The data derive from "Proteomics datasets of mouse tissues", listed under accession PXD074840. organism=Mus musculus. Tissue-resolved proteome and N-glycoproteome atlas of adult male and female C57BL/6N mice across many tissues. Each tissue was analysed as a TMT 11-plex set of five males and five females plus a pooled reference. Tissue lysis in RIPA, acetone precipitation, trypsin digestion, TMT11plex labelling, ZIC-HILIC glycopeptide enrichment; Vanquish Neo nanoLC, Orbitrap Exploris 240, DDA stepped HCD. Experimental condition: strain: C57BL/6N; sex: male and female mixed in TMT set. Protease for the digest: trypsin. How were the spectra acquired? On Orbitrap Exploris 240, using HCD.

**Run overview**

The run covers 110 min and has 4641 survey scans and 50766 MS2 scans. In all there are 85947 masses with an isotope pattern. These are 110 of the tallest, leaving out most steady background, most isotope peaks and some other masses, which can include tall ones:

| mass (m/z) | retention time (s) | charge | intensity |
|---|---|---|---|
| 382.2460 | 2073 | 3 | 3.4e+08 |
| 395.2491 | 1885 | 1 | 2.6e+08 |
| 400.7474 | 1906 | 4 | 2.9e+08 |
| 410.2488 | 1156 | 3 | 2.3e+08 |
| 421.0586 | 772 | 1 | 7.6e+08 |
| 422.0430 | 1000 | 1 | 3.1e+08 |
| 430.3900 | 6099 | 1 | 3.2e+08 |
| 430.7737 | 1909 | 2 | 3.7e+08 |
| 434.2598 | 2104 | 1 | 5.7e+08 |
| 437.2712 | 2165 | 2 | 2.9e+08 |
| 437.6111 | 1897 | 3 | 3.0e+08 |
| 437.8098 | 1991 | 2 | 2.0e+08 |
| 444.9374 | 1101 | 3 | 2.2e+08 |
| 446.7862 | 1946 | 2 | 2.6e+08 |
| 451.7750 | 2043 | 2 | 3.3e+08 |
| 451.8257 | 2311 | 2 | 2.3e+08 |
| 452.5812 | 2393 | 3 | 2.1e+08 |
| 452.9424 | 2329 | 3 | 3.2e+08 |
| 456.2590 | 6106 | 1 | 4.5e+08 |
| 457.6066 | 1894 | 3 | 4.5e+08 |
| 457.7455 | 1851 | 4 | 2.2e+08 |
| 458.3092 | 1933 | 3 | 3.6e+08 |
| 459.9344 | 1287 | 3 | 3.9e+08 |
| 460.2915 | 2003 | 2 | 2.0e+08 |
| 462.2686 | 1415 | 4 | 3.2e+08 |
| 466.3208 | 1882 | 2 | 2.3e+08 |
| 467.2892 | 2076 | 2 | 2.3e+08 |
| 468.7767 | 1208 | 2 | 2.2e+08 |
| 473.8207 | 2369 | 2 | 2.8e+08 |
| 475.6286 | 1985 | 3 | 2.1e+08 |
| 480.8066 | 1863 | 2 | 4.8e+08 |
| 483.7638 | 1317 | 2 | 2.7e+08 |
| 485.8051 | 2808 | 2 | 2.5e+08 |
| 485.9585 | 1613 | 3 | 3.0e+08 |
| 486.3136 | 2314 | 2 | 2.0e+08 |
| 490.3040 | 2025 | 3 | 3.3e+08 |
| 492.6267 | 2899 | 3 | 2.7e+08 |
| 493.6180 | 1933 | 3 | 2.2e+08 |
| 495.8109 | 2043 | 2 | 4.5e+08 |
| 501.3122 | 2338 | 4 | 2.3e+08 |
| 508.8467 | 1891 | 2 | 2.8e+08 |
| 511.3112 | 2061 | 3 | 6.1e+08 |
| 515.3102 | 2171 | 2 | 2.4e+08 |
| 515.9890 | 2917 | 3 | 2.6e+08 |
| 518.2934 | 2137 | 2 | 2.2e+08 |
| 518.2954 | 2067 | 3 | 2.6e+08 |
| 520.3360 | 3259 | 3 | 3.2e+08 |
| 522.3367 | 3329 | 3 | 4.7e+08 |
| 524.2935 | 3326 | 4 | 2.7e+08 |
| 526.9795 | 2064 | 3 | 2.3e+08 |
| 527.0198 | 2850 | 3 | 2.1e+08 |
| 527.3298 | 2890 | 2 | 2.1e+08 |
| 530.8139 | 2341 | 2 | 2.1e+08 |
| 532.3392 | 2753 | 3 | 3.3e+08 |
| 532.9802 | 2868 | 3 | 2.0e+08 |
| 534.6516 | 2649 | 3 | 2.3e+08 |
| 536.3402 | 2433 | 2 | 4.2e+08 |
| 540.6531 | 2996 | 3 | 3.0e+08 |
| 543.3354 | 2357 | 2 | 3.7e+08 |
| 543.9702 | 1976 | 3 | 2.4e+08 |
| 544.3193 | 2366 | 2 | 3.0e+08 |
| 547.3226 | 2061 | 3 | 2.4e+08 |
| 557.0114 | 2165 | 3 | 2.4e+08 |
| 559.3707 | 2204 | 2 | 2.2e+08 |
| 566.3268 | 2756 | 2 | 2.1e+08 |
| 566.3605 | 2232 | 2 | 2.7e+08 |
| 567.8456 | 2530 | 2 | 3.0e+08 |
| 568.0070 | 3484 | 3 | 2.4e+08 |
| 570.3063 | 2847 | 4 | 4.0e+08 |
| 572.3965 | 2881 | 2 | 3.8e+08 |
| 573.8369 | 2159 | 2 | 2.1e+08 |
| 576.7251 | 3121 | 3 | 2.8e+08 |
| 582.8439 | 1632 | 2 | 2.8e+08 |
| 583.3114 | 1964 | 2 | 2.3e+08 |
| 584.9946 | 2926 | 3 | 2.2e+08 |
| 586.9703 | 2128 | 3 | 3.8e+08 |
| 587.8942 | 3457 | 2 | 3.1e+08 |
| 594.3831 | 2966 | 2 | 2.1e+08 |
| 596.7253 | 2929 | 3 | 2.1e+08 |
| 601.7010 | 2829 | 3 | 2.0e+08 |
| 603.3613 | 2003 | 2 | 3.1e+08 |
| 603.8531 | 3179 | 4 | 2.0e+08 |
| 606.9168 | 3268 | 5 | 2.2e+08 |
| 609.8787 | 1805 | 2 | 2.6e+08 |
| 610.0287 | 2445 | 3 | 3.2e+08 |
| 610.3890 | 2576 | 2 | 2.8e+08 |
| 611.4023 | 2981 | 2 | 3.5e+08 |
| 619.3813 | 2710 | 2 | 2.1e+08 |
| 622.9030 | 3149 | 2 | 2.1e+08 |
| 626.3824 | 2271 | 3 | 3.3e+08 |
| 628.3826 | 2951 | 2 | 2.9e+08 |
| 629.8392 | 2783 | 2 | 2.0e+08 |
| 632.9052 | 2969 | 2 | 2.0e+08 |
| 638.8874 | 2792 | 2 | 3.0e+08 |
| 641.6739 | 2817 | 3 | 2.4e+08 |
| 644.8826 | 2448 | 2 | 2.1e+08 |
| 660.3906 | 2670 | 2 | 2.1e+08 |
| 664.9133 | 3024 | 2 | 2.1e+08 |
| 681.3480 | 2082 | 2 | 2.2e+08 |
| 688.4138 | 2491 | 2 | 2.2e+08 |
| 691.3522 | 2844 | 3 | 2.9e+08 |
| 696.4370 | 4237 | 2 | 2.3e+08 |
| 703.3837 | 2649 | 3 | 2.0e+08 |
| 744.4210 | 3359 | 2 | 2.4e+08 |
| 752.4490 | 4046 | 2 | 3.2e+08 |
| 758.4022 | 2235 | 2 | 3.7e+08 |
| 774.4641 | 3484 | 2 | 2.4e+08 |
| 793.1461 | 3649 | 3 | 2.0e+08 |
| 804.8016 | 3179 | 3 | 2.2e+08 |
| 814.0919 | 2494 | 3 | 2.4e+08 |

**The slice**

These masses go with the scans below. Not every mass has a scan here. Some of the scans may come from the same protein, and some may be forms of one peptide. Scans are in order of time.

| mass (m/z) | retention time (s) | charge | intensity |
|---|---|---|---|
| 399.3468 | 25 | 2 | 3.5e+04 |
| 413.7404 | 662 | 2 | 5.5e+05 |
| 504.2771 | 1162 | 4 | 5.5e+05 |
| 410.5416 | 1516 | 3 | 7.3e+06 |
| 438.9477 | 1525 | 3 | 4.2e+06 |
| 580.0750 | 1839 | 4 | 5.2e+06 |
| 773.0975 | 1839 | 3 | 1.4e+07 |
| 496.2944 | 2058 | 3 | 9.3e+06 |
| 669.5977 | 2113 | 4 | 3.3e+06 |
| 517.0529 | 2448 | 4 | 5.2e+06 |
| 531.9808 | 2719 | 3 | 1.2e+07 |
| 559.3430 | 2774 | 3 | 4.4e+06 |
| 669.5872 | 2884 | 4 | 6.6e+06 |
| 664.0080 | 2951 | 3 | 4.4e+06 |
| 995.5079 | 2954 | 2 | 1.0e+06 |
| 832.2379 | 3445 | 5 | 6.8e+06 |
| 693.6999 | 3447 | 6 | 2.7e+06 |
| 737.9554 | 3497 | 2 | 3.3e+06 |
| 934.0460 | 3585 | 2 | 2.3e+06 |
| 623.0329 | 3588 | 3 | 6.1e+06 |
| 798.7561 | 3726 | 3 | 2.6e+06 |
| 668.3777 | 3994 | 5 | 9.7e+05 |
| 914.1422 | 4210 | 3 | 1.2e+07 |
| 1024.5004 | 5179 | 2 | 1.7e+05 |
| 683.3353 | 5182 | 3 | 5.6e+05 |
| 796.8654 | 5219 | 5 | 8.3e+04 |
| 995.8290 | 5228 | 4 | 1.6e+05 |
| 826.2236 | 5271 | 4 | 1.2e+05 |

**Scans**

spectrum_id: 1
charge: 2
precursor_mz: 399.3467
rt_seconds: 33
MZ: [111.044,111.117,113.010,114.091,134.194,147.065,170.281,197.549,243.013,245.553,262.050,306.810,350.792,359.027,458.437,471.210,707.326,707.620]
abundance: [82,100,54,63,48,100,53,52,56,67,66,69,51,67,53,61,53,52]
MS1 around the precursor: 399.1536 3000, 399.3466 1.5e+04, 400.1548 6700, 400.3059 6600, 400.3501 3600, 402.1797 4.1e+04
Match: unassigned

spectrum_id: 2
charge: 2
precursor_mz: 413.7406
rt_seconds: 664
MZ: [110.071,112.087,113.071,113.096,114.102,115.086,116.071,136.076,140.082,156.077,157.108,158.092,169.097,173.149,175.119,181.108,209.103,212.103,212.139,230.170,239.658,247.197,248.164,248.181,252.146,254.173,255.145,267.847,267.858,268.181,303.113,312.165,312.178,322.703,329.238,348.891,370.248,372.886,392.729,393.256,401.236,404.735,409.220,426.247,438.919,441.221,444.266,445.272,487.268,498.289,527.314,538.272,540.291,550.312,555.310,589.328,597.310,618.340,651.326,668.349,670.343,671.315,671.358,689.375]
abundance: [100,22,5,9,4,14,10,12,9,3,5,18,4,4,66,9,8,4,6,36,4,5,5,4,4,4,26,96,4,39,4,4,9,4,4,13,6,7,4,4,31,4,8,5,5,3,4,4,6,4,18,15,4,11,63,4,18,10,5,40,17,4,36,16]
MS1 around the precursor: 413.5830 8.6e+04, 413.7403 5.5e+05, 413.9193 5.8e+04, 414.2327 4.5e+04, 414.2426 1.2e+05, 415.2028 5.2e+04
Match: (+229.16)-GGGPGPR (confidence 99%)
Peak labels: y1 +R = 175.12, y4 +PGP = 426.25, y6 +GG = 540.29, b3 +(+229.16)-GGG = 401.24, b4 +P = 498.29, b5 +G = 555.31, y1-18 = 157.11, y1-17 = 158.09, y2-17 = 255.15, y3-17 = 312.17, y4-17 = 409.22, a5 = 527.31, precursor-18^2 = 404.74, int. GGP = 212.10, imm. R-17 = 112.09, intact tag = 230.17

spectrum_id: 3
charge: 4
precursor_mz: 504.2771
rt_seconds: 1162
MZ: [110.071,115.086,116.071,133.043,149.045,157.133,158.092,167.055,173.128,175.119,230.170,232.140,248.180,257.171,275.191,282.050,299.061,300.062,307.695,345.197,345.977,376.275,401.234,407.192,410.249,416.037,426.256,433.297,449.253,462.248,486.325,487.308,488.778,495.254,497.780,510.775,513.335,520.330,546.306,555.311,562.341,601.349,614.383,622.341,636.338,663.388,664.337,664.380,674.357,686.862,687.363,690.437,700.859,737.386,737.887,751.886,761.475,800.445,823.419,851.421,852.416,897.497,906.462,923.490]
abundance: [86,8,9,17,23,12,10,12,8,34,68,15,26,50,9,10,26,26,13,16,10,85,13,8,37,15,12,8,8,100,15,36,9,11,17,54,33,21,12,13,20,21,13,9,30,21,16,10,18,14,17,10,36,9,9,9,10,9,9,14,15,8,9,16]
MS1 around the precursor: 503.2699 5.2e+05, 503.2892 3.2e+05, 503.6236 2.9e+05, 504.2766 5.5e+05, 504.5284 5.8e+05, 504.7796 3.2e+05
Match: (+229.16)-GGGPGPRDPPPGETHK(+229.16) (confidence 99%)
Peak labels: y1 +K(+229.16) = 376.28, y2 +H = 513.34, y2^2 = 257.17, y3 +T = 614.38, y3^2 = 307.70, y5 +GE = 800.45, y6 +P = 897.50, y6^2 = 449.25, y7^2 +P = 497.78, y8^2 +P = 546.31, b3 +(+229.16)-GGG = 401.23, b5 +PG = 555.31, b8 +PRD = 923.49, b8^2 = 462.25, b9^2 +P = 510.78, b12^2 +PPG = 636.34, b13^2 +E = 700.86, y7-18^2 = 488.78, b8-17 = 906.46, int. DPPP = 407.19, imm. H = 110.07, intact tag = 230.17

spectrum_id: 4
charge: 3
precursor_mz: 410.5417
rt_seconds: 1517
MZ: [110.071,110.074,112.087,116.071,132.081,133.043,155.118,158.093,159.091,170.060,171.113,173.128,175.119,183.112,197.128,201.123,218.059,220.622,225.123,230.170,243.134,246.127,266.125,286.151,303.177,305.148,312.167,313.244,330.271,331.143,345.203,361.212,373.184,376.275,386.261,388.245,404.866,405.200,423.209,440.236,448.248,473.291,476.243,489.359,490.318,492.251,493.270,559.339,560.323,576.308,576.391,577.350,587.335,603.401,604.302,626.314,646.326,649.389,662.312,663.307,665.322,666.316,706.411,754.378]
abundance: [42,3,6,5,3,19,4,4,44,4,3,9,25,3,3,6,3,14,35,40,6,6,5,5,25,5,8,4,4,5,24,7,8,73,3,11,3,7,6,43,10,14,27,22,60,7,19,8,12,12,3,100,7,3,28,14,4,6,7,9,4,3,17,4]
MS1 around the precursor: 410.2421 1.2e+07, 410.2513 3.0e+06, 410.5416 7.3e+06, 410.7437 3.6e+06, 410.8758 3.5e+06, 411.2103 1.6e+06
Match: (+229.16)-DMQWHQR (confidence 99%)
Peak labels: y1 +R = 175.12, y2 +Q = 303.18, y3 +H = 440.24, y3^2 = 220.62, y4 +W = 626.31, y5 +Q = 754.38, b2 +(+229.16)-DM = 476.24, b3 +Q = 604.30, y1-17 = 158.09, y2-17 = 286.15, y3-17 = 423.21, y4-17^2 = 305.15, a2 = 448.25, a3 = 576.31, precursor-17^3 = 404.87, imm. H = 110.07, imm. R-17 = 112.09, imm. W = 159.09, intact tag = 230.17

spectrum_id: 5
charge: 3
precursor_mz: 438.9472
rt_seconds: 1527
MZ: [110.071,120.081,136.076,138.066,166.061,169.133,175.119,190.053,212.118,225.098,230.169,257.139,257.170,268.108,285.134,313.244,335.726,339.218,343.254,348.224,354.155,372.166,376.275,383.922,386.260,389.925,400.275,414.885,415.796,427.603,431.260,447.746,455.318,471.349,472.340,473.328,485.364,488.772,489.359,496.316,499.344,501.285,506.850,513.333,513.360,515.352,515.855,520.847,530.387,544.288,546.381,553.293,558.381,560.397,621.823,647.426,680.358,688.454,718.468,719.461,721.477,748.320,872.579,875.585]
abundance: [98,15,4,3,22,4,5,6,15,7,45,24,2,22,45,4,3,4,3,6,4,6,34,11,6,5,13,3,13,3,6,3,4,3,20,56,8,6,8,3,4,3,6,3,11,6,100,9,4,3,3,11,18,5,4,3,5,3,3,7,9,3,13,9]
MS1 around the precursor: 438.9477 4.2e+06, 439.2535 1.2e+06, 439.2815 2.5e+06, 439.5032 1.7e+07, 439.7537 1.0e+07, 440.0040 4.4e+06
Match: FHSLK(+229.16)PK(+229.16) (confidence 98%)
Peak labels: y1 +K(+229.16) = 376.28, y2 +P = 473.33, y3^2 +K(+229.16) = 415.80, y4^2 +L = 472.34, y5^2 +S = 515.86, y6^3 +H = 389.93, b2 +FH = 285.13, b3 +S = 372.17, y2-18 = 455.32, y5-18^2 = 506.85, b3-18 = 354.16, a2 = 257.14, int. HS = 225.10, int. LK(+229.16) = 471.35, int. SLK(+229.16) = 558.38, imm. H = 110.07, imm. F = 120.08, intact tag = 230.17

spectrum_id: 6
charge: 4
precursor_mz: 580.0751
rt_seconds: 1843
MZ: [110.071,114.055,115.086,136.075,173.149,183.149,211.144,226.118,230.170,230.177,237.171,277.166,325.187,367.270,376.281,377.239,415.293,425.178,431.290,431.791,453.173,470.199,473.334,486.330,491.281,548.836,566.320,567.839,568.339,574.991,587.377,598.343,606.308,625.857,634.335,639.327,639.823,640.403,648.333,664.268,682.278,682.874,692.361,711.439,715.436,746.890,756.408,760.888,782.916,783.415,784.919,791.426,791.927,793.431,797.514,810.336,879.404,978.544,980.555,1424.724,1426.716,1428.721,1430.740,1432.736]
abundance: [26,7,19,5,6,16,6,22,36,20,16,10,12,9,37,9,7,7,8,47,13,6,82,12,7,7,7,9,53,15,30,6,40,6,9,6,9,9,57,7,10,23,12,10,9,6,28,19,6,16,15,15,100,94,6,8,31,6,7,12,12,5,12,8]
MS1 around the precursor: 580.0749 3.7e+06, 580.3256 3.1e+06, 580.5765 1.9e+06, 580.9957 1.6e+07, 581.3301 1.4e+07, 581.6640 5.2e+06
Match: (+42.01)-ASDHQTQAGK(+229.16)PQPLNPK(+229.16) (confidence 90%)
Peak labels: y1 +K(+229.16) = 376.28, y2 +P = 473.33, y2^2 = 237.17, y3 +N = 587.38, y5 +PL = 797.51, b1 +(+42.01)-A = 114.06, b4 +SDH = 453.17, b6 +QT = 682.28, b7 +Q = 810.34, b10^2 +AGK(+229.16) = 648.33, b12^2 +PQ = 760.89, b6-18 = 664.27, b10-18^2 = 639.33, b10-17^2 = 639.82, a4 = 425.18, int. PLN = 325.19, int. GK(+229.16)PQ = 640.40, imm. H = 110.07, intact tag = 230.17

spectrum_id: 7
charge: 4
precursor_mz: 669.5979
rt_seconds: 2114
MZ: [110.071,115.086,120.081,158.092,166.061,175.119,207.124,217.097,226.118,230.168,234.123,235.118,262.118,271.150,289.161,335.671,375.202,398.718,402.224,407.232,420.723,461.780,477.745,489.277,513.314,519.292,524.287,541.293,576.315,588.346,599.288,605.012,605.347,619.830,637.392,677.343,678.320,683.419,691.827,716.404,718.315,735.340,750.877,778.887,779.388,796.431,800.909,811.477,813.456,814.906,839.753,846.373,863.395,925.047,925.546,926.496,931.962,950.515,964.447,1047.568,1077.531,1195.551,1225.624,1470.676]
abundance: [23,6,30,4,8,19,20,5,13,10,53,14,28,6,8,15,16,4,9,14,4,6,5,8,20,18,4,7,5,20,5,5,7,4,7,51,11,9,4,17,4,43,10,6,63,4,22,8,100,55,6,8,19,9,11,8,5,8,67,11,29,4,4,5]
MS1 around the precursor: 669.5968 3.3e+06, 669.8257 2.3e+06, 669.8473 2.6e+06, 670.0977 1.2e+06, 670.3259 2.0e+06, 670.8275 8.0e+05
Match: (+229.16)-GDYK(+229.16)DNSDFGAPHPQVQSVR (confidence 99%)
Peak labels: y1 +R = 175.12, y4 +QSV = 489.28, y5 +V = 588.35, y6 +Q = 716.40, y7 +P = 813.46, y7^2 = 407.23, y8 +H = 950.52, y9 +P = 1047.57, y9^2 = 524.29, b2 +(+229.16)-GD = 402.22, b4^2 +YK(+229.16) = 461.78, b5^2 +D = 519.29, b6^2 +N = 576.32, b7^2 +S = 619.83, b8^2 +D = 677.34, b9^2 +F = 750.88, b10^2 +G = 779.39, b11^2 +A = 814.91, b13^2 +PH = 931.96, y1-17 = 158.09, y7-17 = 796.43, y7-17^2 = 398.72, int. PH-28 = 207.12, int. PQ = 226.12, int. PH = 235.12, imm. H = 110.07, imm. F = 120.08

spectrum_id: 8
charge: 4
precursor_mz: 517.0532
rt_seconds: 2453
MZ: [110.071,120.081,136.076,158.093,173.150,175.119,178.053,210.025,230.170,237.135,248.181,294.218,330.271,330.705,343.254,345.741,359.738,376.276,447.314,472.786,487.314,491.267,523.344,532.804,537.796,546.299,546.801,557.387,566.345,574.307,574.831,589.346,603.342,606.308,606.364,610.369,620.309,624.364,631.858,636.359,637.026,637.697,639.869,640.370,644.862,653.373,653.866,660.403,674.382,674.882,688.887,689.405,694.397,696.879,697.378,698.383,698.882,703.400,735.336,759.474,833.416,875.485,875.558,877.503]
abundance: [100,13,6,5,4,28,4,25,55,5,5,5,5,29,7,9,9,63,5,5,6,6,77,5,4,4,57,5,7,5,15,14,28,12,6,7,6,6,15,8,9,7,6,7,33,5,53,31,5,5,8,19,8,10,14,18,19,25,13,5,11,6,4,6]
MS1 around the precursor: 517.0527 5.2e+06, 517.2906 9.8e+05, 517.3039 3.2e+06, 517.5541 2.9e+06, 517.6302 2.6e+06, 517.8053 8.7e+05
Match: (+229.16)-SSSEDK(+229.16)ITVHFK(+229.16) (confidence 99%)
Peak labels: y1 +K(+229.16) = 376.28, y2 +F = 523.34, y3 +H = 660.40, y3^2 = 330.71, y4 +V = 759.47, b3 +(+229.16)-SSS = 491.27, b4 +E = 620.31, b5 +D = 735.34, b6^2 +K(+229.16) = 546.80, b7^2 +I = 603.34, b8^2 +T = 653.87, b9^2 +V = 703.40, b6-18^2 = 537.80, b8-18^2 = 644.86, b9-18^2 = 694.40, int. VH = 237.14, imm. H = 110.07, imm. F = 120.08, intact tag = 230.17

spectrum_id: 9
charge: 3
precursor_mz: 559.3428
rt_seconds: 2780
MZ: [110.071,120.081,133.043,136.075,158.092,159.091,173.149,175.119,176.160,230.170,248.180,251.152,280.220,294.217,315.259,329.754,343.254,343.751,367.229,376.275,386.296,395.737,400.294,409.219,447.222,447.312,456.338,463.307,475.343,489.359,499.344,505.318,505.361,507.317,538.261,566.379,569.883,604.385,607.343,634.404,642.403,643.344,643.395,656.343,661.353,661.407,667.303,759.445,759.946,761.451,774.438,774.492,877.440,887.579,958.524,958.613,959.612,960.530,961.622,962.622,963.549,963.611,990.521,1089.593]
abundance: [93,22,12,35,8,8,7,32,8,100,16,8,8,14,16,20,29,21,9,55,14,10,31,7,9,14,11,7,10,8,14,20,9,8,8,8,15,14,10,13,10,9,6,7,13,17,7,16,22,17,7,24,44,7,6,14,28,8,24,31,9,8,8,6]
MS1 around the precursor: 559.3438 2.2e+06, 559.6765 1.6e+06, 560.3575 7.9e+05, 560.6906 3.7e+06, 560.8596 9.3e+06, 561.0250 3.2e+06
Match: (+229.16)-K(+229.16)VLPLEEAYR (confidence 99%)
Peak labels: y1 +R = 175.12, y3 +AY = 409.22, y4 +E = 538.26, y5 +E = 667.30, y7 +PL = 877.44, y8 +L = 990.52, y9 +V = 1089.59, b1^2 +(+229.16)-K(+229.16) = 294.22, b2^2 +V = 343.75, b3^2 +L = 400.29, b5^2 +PL = 505.36, b6^2 +E = 569.88, b7^2 +E = 634.40, y1-17 = 158.09, b8-17^2 = 661.41, imm. Y = 136.08, intact tag = 230.17

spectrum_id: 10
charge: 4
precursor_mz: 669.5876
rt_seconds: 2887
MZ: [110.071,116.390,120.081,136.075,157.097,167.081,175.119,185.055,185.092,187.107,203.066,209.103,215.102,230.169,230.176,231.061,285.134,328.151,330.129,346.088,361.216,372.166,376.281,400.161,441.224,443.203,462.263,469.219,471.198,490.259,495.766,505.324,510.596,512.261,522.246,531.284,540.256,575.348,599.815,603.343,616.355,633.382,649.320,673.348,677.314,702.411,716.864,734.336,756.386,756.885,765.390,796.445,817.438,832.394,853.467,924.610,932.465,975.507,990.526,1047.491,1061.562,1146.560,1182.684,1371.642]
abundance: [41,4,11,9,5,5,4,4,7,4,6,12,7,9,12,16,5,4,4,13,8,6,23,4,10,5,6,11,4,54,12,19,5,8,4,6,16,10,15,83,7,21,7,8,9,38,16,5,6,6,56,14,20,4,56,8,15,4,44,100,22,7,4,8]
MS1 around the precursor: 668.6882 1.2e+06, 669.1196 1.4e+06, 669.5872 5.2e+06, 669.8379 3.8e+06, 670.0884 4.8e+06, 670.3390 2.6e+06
Match: (+229.16)-MEIVDDDVPSFHAHGYQEK(+229.16) (confidence 99%)
Peak labels: y1 +K(+229.16) = 376.28, y2 +E = 505.32, y3 +Q = 633.38, y4 +Y = 796.45, y5 +G = 853.47, y6 +H = 990.53, y6^2 = 495.77, y7 +A = 1061.56, y7^2 = 531.28, y8^2 +H = 599.82, y9^2 +F = 673.35, y10^2 +S = 716.86, y11^2 +P = 765.39, y11^3 = 510.60, b1 +(+229.16)-M = 361.22, b2 +E = 490.26, b3 +I = 603.34, b4 +V = 702.41, b5 +D = 817.44, b6 +D = 932.47, b7 +D = 1047.49, b8 +V = 1146.56, y3-17 = 616.36, y11-18^2 = 756.39, y11-17^2 = 756.89, a2 = 462.26, a3 = 575.35, int. PS-28 = 157.10, int. PS-18 = 167.08, int. PS = 185.09, int. VD-28 = 187.11, int. DD-28 = 203.07, int. HA = 209.10, int. VD = 215.10, int. DD = 231.06, int. FH = 285.13, int. VDD = 330.13, int. DDD = 346.09, int. SFH = 372.17, int. SFHA = 443.20, int. PSFH = 469.22, int. PSFHA = 540.26, int. PSFHAH = 677.31, imm. H = 110.07, imm. F = 120.08, imm. Y = 136.08, intact tag = 230.17

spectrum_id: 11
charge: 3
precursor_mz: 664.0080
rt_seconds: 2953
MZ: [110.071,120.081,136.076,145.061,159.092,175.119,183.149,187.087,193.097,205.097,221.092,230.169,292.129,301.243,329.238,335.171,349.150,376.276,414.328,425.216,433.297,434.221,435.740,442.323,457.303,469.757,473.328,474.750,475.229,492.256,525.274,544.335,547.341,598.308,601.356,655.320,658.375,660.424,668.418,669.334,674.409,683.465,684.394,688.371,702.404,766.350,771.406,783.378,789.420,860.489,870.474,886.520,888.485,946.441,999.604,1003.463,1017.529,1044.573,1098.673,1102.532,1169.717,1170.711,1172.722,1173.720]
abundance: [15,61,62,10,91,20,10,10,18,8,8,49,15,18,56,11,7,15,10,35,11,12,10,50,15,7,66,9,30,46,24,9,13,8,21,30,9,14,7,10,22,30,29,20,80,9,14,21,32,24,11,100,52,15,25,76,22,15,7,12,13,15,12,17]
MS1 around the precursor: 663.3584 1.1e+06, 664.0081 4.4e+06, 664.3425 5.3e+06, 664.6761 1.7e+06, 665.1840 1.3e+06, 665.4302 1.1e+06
Match: (+229.16)-VQSGTWVGYQYPGYR (confidence 99%)
Peak labels: y1 +R = 175.12, y4 +PGY = 492.26, y5 +Y = 655.32, y6 +Q = 783.38, y7 +Y = 946.44, y8 +G = 1003.46, y9 +V = 1102.53, b1 +(+229.16)-V = 329.24, b4 +QSG = 601.36, b5 +T = 702.40, b6 +W = 888.49, b8 +VG = 1044.57, y4-17 = 475.23, y6-17 = 766.35, b5-18 = 684.39, b6-18 = 870.47, a1 = 301.24, int. SG = 145.06, int. GY-28 = 193.10, int. GY = 221.09, int. YQ = 292.13, int. GYQ = 349.15, imm. Y = 136.08, imm. W = 159.09, intact tag = 230.17
Likely co-fragmented peptide: (+229.16)-VIPELNGK(+229.16), 2+, precursor 664.42. Ions: y1 = 376.28, y2 = 433.30, b2 = 442.32, y3 = 547.34, y4 = 660.42, b4 = 668.42, y6 = 886.52, y7 = 999.60

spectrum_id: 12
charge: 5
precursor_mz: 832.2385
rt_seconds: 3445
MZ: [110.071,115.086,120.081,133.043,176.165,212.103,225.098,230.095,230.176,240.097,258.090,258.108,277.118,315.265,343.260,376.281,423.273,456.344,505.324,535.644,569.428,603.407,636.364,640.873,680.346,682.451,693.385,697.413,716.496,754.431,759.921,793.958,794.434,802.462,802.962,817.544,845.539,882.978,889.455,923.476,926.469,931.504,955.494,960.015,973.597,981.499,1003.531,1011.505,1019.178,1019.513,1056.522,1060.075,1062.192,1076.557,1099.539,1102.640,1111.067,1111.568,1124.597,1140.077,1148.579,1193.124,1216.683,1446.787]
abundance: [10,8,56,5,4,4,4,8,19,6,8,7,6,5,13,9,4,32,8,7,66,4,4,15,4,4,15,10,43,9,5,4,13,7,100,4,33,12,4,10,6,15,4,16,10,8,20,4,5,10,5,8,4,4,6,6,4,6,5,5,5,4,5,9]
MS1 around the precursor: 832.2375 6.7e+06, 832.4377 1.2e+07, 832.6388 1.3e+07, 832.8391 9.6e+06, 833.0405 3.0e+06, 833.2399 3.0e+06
Match: (+229.16)-IIIFEQENFQGHSHELSGPC(+57.02)PNLK(+229.16)ETGMEK(+229.16) (confidence 90%)
Peak labels: y1 +K(+229.16) = 376.28, y2 +E = 505.32, y3 +M = 636.36, y4 +G = 693.39, y5 +T = 794.43, y6 +E = 923.48, y7^2 +K(+229.16) = 640.87, y8^2 +L = 697.41, y9^2 +N = 754.43, y10^2 +P = 802.96, y10^3 = 535.64, y11^2 +C(+57.02) = 882.98, y12^2 +P = 931.50, y13^2 +G = 960.02, y14^2 +S = 1003.53, y15^2 +L = 1060.08, y16^2 +E = 1124.60, y17^2 +H = 1193.12, y20^3 +GHS = 889.46, y23^3 +NFQ = 1019.18, y24^3 +E = 1062.19, b1 +(+229.16)-I = 343.26, b2 +I = 456.34, b3 +I = 569.43, b4 +F = 716.50, b5 +E = 845.54, b6 +Q = 973.60, b7 +E = 1102.64, b8 +N = 1216.68, b14^2 = 955.49, b15^3 +E = 680.35, b16^2 +L = 1076.56, b18^2 +SG = 1148.58, y10-18^2 = 793.96, b15-17^2 = 1011.51, b17-18^2 = 1111.07, b17-17^2 = 1111.57, b18-17^2 = 1140.08, a5 = 817.54, int. PN = 212.10, int. HS = 225.10, int. PC(+57.02)-28 = 230.10, int. EQ-18 = 240.10, int. PC(+57.02) = 258.09, int. EQ = 258.11, int. FE = 277.12, int. PNLK(+229.16) = 682.45, imm. H = 110.07, imm. F = 120.08, imm. C(cam) = 133.04, y23^3+i = 1019.51

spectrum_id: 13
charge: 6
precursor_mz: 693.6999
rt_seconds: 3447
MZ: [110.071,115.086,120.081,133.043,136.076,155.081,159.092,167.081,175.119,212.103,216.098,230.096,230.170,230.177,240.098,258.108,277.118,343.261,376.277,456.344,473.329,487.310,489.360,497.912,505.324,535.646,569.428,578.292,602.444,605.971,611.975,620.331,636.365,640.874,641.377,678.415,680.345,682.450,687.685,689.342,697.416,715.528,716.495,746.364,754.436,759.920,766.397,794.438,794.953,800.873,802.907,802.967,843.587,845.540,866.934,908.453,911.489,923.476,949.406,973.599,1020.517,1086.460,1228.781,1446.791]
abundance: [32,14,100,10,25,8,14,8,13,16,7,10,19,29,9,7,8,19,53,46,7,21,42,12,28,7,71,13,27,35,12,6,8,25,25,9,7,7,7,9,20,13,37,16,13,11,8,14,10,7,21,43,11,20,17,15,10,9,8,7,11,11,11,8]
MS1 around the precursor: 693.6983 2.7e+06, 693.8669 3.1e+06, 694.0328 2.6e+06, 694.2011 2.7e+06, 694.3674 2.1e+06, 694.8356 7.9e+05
The same neutral mass as scan 12, in a different charge state and at about the same time. Recurring here: scan 12's y3, y5, y6, y7^2, y8^2, y9^2, y10^2 and y10^3.
Match: (+229.16)-IIIFEQENFQGHSHELSGPC(+57.02)PNLK(+229.16)ETGMEK(+229.16) (confidence 90%)
Peak labels: y1 +K(+229.16) = 376.28, y2 +E = 505.32, y3 +M = 636.37, y5 +TG = 794.44, y6 +E = 923.48, y7^2 +K(+229.16) = 640.87, y8^2 +L = 697.42, y9^2 +N = 754.44, y10^2 +P = 802.97, y10^3 = 535.65, b1 +(+229.16)-I = 343.26, b2 +I = 456.34, b3 +I = 569.43, b4 +F = 716.50, b5 +E = 845.54, b6 +Q = 973.60, b15^3 = 680.35, y2-18 = 487.31, int. GP = 155.08, int. PN = 212.10, int. FE = 277.12, int. PNLK(+229.16) = 682.45, imm. H = 110.07, imm. F = 120.08, imm. C(cam) = 133.04, y7^2+i = 641.38

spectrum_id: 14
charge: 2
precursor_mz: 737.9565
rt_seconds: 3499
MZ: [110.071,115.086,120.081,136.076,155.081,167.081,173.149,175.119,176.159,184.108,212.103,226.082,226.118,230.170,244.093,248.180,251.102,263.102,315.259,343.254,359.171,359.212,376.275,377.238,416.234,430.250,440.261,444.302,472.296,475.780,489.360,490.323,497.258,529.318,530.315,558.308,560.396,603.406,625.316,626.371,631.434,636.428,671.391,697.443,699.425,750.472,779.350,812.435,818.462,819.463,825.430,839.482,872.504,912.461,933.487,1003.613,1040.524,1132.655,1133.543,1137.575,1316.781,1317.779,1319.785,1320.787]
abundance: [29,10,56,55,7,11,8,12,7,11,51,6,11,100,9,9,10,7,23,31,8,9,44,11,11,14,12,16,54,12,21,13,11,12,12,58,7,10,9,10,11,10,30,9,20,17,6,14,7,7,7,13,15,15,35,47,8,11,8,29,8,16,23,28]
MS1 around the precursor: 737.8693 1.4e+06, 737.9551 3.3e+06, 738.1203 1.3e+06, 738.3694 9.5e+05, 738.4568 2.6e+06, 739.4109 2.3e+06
Match: (+229.16)-IEPGVNFLK(+229.16) (confidence 99%)
Peak labels: y1 +K(+229.16) = 376.28, y2 +L = 489.36, y3 +F = 636.43, y4 +N = 750.47, y7 +PGV = 1003.61, y8 +E = 1132.66, b1 +(+229.16)-I = 343.25, b2 +E = 472.30, b4 +PG = 626.37, b6 +VN = 839.48, a1 = 315.26, a2 = 444.30, imm. F = 120.08, intact tag = 230.17

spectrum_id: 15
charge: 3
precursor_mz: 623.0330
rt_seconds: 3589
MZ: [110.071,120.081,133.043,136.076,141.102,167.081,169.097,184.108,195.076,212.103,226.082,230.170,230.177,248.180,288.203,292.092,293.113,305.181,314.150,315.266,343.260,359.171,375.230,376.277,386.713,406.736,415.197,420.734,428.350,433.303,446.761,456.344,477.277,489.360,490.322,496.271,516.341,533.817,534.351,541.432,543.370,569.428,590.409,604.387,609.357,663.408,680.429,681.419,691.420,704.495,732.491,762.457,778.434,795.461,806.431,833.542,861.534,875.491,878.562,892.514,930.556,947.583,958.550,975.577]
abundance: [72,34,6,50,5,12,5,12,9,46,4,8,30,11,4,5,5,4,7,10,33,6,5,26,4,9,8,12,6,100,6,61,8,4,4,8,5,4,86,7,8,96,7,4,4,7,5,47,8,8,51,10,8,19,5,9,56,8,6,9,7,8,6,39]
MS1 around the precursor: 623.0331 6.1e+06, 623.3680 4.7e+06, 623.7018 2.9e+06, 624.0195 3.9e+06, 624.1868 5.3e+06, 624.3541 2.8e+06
Match: (+229.16)-IILYENPNFTGK(+229.16) (confidence 90%)
Peak labels: y1 +K(+229.16) = 376.28, y2 +G = 433.30, y3 +T = 534.35, y4 +F = 681.42, y5 +N = 795.46, y6 +P = 892.51, y6^2 = 446.76, b1 +(+229.16)-I = 343.26, b2 +I = 456.34, b3 +L = 569.43, b4 +Y = 732.49, b5 +E = 861.53, b6 +N = 975.58, y3-18 = 516.34, y4-18 = 663.41, y5-17 = 778.43, y6-17 = 875.49, b6-17 = 958.55, a2 = 428.35, a3 = 541.43, a4 = 704.50, a5 = 833.54, a6 = 947.58, int. NP-28 = 184.11, int. NP = 212.10, int. YE = 293.11, int. PNF = 359.17, imm. F = 120.08, imm. Y = 136.08, intact tag = 230.17

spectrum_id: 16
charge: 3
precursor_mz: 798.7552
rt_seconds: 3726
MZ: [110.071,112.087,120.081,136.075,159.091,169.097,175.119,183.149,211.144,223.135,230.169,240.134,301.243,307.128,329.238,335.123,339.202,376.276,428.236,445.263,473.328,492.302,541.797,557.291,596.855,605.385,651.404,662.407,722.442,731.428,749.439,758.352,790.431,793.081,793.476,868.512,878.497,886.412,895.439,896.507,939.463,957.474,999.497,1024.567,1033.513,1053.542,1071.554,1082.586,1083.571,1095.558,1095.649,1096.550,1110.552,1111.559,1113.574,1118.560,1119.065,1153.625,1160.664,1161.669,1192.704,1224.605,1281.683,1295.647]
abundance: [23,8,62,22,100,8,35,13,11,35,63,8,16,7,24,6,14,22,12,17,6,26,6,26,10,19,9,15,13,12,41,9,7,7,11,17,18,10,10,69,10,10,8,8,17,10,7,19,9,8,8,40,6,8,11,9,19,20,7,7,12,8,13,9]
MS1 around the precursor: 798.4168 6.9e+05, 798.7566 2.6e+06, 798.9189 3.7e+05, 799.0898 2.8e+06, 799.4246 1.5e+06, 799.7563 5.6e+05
Match: (+229.16)-VYIGSFWAQPLQNTDNRR (confidence 99%)
Peak labels: y1 +R = 175.12, y3 +NR = 445.26, y3^2 = 223.14, y9 = 1113.57, y9^2 = 557.29, y15^2 = 895.44, y17^2 +YI = 1033.51, b1 +(+229.16)-V = 329.24, b2 +Y = 492.30, b3 +I = 605.39, b4 +G = 662.41, b5 +S = 749.44, b6 +F = 896.51, b7 +W = 1082.59, b8 +A = 1153.63, b9 +Q = 1281.68, y3-17 = 428.24, y6-17 = 758.35, y7-17 = 886.41, y8-17 = 999.50, y9-18 = 1095.56, y9-17 = 1096.55, y10-17 = 1224.61, y11-17 = 1295.65, b5-18 = 731.43, b6-18 = 878.50, a1 = 301.24, a6 = 868.51, precursor-17^3 = 793.08, int. PL-28 = 183.15, int. PL = 211.14, int. QPL = 339.20, imm. R-17 = 112.09, imm. F = 120.08, imm. Y = 136.08, imm. W = 159.09, intact tag = 230.17

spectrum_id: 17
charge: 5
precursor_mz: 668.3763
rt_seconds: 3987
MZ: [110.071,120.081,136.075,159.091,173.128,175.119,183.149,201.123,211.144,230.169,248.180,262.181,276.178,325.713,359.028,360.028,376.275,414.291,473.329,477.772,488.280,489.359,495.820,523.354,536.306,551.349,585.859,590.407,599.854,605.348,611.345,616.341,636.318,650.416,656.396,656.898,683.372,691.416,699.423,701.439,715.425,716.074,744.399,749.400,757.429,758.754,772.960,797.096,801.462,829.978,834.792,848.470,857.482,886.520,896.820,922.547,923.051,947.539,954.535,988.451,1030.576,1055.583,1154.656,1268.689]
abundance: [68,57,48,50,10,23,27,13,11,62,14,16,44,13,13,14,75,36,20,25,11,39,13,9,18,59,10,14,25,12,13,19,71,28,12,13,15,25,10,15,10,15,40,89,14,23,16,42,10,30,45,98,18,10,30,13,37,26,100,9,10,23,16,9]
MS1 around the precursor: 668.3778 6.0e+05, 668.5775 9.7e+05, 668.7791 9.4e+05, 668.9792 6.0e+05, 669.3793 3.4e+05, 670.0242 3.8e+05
Match: (+229.16)-LAHVWLDEYK(+229.16)EQYFSLRPDLK(+229.16) (confidence 99%)
Peak labels: y1 +K(+229.16) = 376.28, y2 +L = 489.36, y4 +PD = 701.44, y14^3 = 758.75, y15^3 +D = 797.10, y16^3 +L = 834.79, y17^3 +W = 896.82, b2 +(+229.16)-LA = 414.29, b3 +H = 551.35, b3^2 = 276.18, b4 +V = 650.42, b4^2 = 325.71, b10^2 = 857.48, a3 = 523.35, int. SL-28 = 173.13, int. SL = 201.12, imm. H = 110.07, imm. F = 120.08, imm. Y = 136.08, imm. W = 159.09, intact tag = 230.17

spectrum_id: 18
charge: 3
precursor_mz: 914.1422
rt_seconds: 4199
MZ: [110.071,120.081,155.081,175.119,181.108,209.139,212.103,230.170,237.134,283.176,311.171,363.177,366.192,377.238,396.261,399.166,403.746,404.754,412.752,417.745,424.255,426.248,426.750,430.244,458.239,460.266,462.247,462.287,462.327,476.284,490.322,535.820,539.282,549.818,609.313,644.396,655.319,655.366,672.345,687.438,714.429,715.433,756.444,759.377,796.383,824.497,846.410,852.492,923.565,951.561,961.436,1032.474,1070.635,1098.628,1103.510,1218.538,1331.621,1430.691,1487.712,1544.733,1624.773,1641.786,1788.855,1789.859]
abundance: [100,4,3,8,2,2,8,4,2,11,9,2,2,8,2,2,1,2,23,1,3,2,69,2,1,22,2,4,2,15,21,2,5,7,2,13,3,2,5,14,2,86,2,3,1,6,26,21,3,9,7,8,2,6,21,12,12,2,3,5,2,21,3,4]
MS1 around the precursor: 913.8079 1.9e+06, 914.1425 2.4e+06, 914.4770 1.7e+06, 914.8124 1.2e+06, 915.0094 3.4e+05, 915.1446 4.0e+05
Match: no confident match
Part of the spectrum fits: (+229.16)-FLPGAHVFPGGVLDAADSSPDWVR, 3+, precursor 913.81. Ions: y1 = 175.12, y3 = 460.27, b2 = 490.32, b4 = 644.40, y5 = 672.35, b5 = 715.43, y6 = 759.38, y7 = 846.41, b6 = 852.49, b7 = 951.56, y8 = 961.44, y9 = 1032.47, b8 = 1098.63, y10 = 1103.51, y11 = 1218.54, y12 = 1331.62, y13 = 1430.69, y14 = 1487.71, y15 = 1544.73, y16 = 1641.79, y17 = 1788.86

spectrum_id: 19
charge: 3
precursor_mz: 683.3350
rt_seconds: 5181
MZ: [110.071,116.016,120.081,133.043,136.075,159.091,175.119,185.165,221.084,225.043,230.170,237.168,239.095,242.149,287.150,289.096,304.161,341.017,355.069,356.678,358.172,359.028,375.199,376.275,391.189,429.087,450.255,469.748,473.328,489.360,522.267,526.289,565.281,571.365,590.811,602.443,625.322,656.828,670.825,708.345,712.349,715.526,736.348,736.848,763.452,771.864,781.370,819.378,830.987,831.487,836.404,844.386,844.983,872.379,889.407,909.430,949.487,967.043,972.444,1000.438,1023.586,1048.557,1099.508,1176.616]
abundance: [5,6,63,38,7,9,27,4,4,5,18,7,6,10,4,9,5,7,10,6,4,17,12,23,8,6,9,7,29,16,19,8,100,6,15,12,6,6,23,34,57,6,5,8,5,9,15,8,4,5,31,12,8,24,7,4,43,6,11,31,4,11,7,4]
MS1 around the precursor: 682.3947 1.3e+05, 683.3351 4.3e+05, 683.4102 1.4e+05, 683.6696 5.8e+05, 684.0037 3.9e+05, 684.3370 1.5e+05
Match: (+229.16)-GYDFC(+57.02)QVLQWFAER (confidence 99%)
Peak labels: y1 +R = 175.12, y2 +E = 304.16, y3 +A = 375.20, y4 +F = 522.27, y5 +W = 708.35, y6 +Q = 836.40, y7 +L = 949.49, y8 +V = 1048.56, y9 +Q = 1176.62, b2 +(+229.16)-GY = 450.26, b3 +D = 565.28, b4 +F = 712.35, b5 +C(+57.02) = 872.38, b6 +Q = 1000.44, b7 +V = 1099.51, y3-17 = 358.17, y6-17 = 819.38, a5 = 844.39, a6 = 972.44, int. LQ = 242.15, int. C(+57.02)Q = 289.10, imm. F = 120.08, imm. C(cam) = 133.04, imm. Y = 136.08, imm. W = 159.09, intact tag = 230.17

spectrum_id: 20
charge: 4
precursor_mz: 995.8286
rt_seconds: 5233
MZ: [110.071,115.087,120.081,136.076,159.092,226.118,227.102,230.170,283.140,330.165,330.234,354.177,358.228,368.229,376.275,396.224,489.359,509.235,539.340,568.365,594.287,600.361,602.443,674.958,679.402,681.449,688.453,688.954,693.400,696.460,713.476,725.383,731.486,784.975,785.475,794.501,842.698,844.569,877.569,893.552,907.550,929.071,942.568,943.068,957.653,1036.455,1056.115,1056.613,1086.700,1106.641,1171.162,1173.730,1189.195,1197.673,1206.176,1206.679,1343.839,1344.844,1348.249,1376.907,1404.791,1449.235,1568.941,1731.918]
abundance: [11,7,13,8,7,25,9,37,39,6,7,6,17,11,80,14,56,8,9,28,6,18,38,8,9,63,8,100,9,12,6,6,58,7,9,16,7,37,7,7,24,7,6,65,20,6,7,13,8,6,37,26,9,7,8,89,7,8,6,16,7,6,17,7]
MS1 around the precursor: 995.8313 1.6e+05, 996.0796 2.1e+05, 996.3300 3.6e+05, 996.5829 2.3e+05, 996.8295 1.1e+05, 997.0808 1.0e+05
Match: (+229.16)-GAPIIPVAAK(+229.16)PGGPEAPETEAPQGISELIELLK(+229.16) (confidence 99%)
Peak labels: y1 +K(+229.16) = 376.28, y2 +L = 489.36, y3 +L = 602.44, y4 +E = 731.49, y5 +I = 844.57, y6 +L = 957.65, y7 +E = 1086.70, y8 +S = 1173.73, y10 +GI = 1343.84, y12 +PQ = 1568.94, y12^2 = 784.98, b2 +(+229.16)-GA = 358.23, b4 +PI = 568.37, b5 +I = 681.45, b7 +PV = 877.57, b10 +AAK(+229.16) = 1376.91, b10^2 = 688.95, b13^2 +PGG = 794.50, b15^2 +PE = 907.55, b16^2 +A = 943.07, b18^2 +PE = 1056.12, b19^2 +T = 1106.64, b20^2 +E = 1171.16, b21^2 +A = 1206.68, y4-18 = 713.48, b21-18^2 = 1197.67, a2 = 330.23, int. PQ = 226.12, int. PE = 227.10, int. PQG = 283.14, int. ISE = 330.17, int. APQG = 354.18, int. PQGI = 396.22, int. PGGPEA = 509.24, int. PVAAK(+229.16) = 696.46, intact tag = 230.17, y12^2+i = 785.48, b18^2+i = 1056.61, y10+i = 1344.84

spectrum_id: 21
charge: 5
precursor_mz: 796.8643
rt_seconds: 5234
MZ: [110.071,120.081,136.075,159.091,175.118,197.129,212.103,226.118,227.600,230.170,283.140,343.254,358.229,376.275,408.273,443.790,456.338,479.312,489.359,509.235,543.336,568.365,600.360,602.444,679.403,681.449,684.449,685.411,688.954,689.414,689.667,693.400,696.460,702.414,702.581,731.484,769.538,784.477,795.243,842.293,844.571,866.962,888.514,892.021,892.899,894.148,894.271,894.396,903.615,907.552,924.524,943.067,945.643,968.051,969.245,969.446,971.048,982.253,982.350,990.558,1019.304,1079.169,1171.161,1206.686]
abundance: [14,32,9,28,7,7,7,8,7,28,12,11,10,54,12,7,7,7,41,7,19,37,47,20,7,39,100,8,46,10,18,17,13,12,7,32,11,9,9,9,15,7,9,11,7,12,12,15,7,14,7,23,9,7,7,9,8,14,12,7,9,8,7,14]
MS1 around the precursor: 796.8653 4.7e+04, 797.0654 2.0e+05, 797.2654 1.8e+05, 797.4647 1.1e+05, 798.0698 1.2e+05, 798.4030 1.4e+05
The same neutral mass as scan 20, at another charge and at about the same time. Recurring here: scan 20's b16^2, b20^2, b21^2, y1, y2, y3, y4 and y5.
Match: (+229.16)-GAPIIPVAAK(+229.16)PGGPEAPETEAPQGISELIELLK(+229.16) (confidence 90%)
Peak labels: y1 +K(+229.16) = 376.28, y2 +L = 489.36, y3 +L = 602.44, y4 +E = 731.48, y5 +I = 844.57, b2 +(+229.16)-GA = 358.23, b4 +PI = 568.37, b5 +I = 681.45, b10^2 = 688.95, b15^2 = 907.55, b16^2 +A = 943.07, b20^2 = 1171.16, b21^2 +A = 1206.69, int. PGG = 212.10, int. PQG = 283.14, int. PGGPEA = 509.24, int. PVAAK(+229.16) = 696.46, intact tag = 230.17

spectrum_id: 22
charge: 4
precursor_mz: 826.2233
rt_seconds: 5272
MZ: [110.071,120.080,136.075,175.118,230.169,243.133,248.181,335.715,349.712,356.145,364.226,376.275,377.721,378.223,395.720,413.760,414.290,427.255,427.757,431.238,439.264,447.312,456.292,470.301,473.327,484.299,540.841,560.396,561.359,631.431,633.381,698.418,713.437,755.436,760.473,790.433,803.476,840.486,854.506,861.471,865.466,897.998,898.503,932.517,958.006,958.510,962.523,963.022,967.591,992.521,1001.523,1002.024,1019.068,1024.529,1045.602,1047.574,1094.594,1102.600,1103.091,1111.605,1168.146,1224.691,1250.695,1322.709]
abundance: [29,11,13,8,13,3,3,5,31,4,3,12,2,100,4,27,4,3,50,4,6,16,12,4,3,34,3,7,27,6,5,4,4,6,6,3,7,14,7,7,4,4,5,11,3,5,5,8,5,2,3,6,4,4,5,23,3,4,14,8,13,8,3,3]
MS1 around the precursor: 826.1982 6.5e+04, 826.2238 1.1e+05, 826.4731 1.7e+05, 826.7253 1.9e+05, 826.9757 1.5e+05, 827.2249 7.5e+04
Match: (+229.16)-LAFHGVLLQGLEDK(+229.16)NYIESFLPALR (confidence 99%)
Peak labels: y1 +R = 175.12, y4 +PAL = 456.29, y7 +SFL = 803.48, y8 +E = 932.52, y9 +I = 1045.60, y11 +NY = 1322.71, y12^2 +K(+229.16) = 840.49, y13^2 +D = 898.00, y14^2 +E = 962.52, y15^2 +L = 1019.07, y16^2 +G = 1047.57, y17^2 +Q = 1111.61, y18^2 +L = 1168.15, y19^2 +L = 1224.69, b2 +(+229.16)-LA = 414.29, b3 +F = 561.36, b4 +H = 698.42, b4^2 = 349.71, b5 +G = 755.44, b5^2 = 378.22, b6 +V = 854.51, b6^2 = 427.76, b7 +L = 967.59, b7^2 = 484.30, b8^2 +L = 540.84, b10^2 +QG = 633.38, y4-17 = 439.26, y17-18^2 = 1102.60, y17-17^2 = 1103.09, int. LE = 243.13, imm. H = 110.07, imm. F = 120.08, imm. Y = 136.08, intact tag = 230.17, y13^2+i = 898.50, y14^2+i = 963.02

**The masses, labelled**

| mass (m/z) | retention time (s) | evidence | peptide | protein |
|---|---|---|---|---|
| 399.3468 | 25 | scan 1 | unknown | - |
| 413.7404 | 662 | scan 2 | (+229.16)-GGGPGPR | Rras (or a close relative) |
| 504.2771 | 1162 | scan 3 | (+229.16)-GGGPGPRDPPPGETHK(+229.16) | Rras |
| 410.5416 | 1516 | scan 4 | (+229.16)-DMQWHQR | Crybb2 |
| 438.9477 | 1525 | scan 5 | FHSLK(+229.16)PK(+229.16) | Ehd4 (or a close relative) |
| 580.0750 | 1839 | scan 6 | (+42.01)-ASDHQTQAGK(+229.16)PQPLNPK(+229.16) | Crybb2 |
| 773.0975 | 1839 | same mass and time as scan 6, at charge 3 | (+42.01)-ASDHQTQAGK(+229.16)PQPLNPK(+229.16) | Crybb2 |
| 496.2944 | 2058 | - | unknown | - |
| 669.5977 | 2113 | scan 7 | (+229.16)-GDYK(+229.16)DNSDFGAPHPQVQSVR | Crybb2 |
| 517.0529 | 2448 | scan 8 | (+229.16)-SSSEDK(+229.16)ITVHFK(+229.16) | Fdx1 |
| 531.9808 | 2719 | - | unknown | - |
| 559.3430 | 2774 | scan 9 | (+229.16)-K(+229.16)VLPLEEAYR | Ehd4 |
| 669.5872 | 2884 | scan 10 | (+229.16)-MEIVDDDVPSFHAHGYQEK(+229.16) | Crybb2 |
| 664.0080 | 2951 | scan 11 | (+229.16)-VQSGTWVGYQYPGYR | Crybb2 |
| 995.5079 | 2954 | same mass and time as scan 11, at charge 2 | (+229.16)-VQSGTWVGYQYPGYR | Crybb2 |
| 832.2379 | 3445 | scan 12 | (+229.16)-IIIFEQENFQGHSHELSGPC(+57.02)PNLK(+229.16)ETGMEK(+229.16) | Crybb2 |
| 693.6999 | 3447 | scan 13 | (+229.16)-IIIFEQENFQGHSHELSGPC(+57.02)PNLK(+229.16)ETGMEK(+229.16) | Crybb2 |
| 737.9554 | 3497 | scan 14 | (+229.16)-IEPGVNFLK(+229.16) | Lman2 |
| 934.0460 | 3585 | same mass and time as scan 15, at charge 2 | (+229.16)-IILYENPNFTGK(+229.16) | Crybb2 |
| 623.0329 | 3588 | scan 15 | (+229.16)-IILYENPNFTGK(+229.16) | Crybb2 |
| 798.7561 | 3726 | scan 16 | (+229.16)-VYIGSFWAQPLQNTDNRR | Ehd4 |
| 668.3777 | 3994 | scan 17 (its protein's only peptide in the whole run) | (+229.16)-LAHVWLDEYK(+229.16)EQYFSLRPDLK(+229.16) | Galnt11 (rests on one peptide) |
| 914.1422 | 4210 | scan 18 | unknown | - |
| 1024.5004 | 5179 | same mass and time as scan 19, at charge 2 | (+229.16)-GYDFC(+57.02)QVLQWFAER | Ehd4 |
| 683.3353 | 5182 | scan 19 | (+229.16)-GYDFC(+57.02)QVLQWFAER | Ehd4 |
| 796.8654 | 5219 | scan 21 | (+229.16)-GAPIIPVAAK(+229.16)PGGPEAPETEAPQGISELIELLK(+229.16) | Eefsec |
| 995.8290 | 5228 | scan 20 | (+229.16)-GAPIIPVAAK(+229.16)PGGPEAPETEAPQGISELIELLK(+229.16) | Eefsec |
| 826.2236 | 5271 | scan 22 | (+229.16)-LAFHGVLLQGLEDK(+229.16)NYIESFLPALR | Eefsec |

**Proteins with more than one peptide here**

- Scans 2 and 3: 2 peptides of Ras-related protein R-Ras (Rras, P10833). These scans cover residues 16-31 of its 218 residues. 1 of the peptides could also come from a close relative.
- Scans 4, 6, 7, 10, 11, 12, 13 and 15: 7 peptides of Beta-crystallin B2 (Crybb2, P62696). These scans cover residues 2-48, 109-120, 122-140, 146-160, 169-188 and 192-198 of its 205 residues.
- Scans 5, 9, 16 and 19: 4 peptides of EH domain-containing protein 4 (Ehd4, Q9EQP2). These scans cover residues 35-44, 171-184, 255-272 and 374-380 of its 541 residues. 1 of the peptides could also come from a close relative.
- Scans 20, 21 and 22: 2 peptides of Selenocysteine-specific elongation factor (Eefsec, Q9JHW4). These scans cover residues 164-196 and 431-455 of its 583 residues.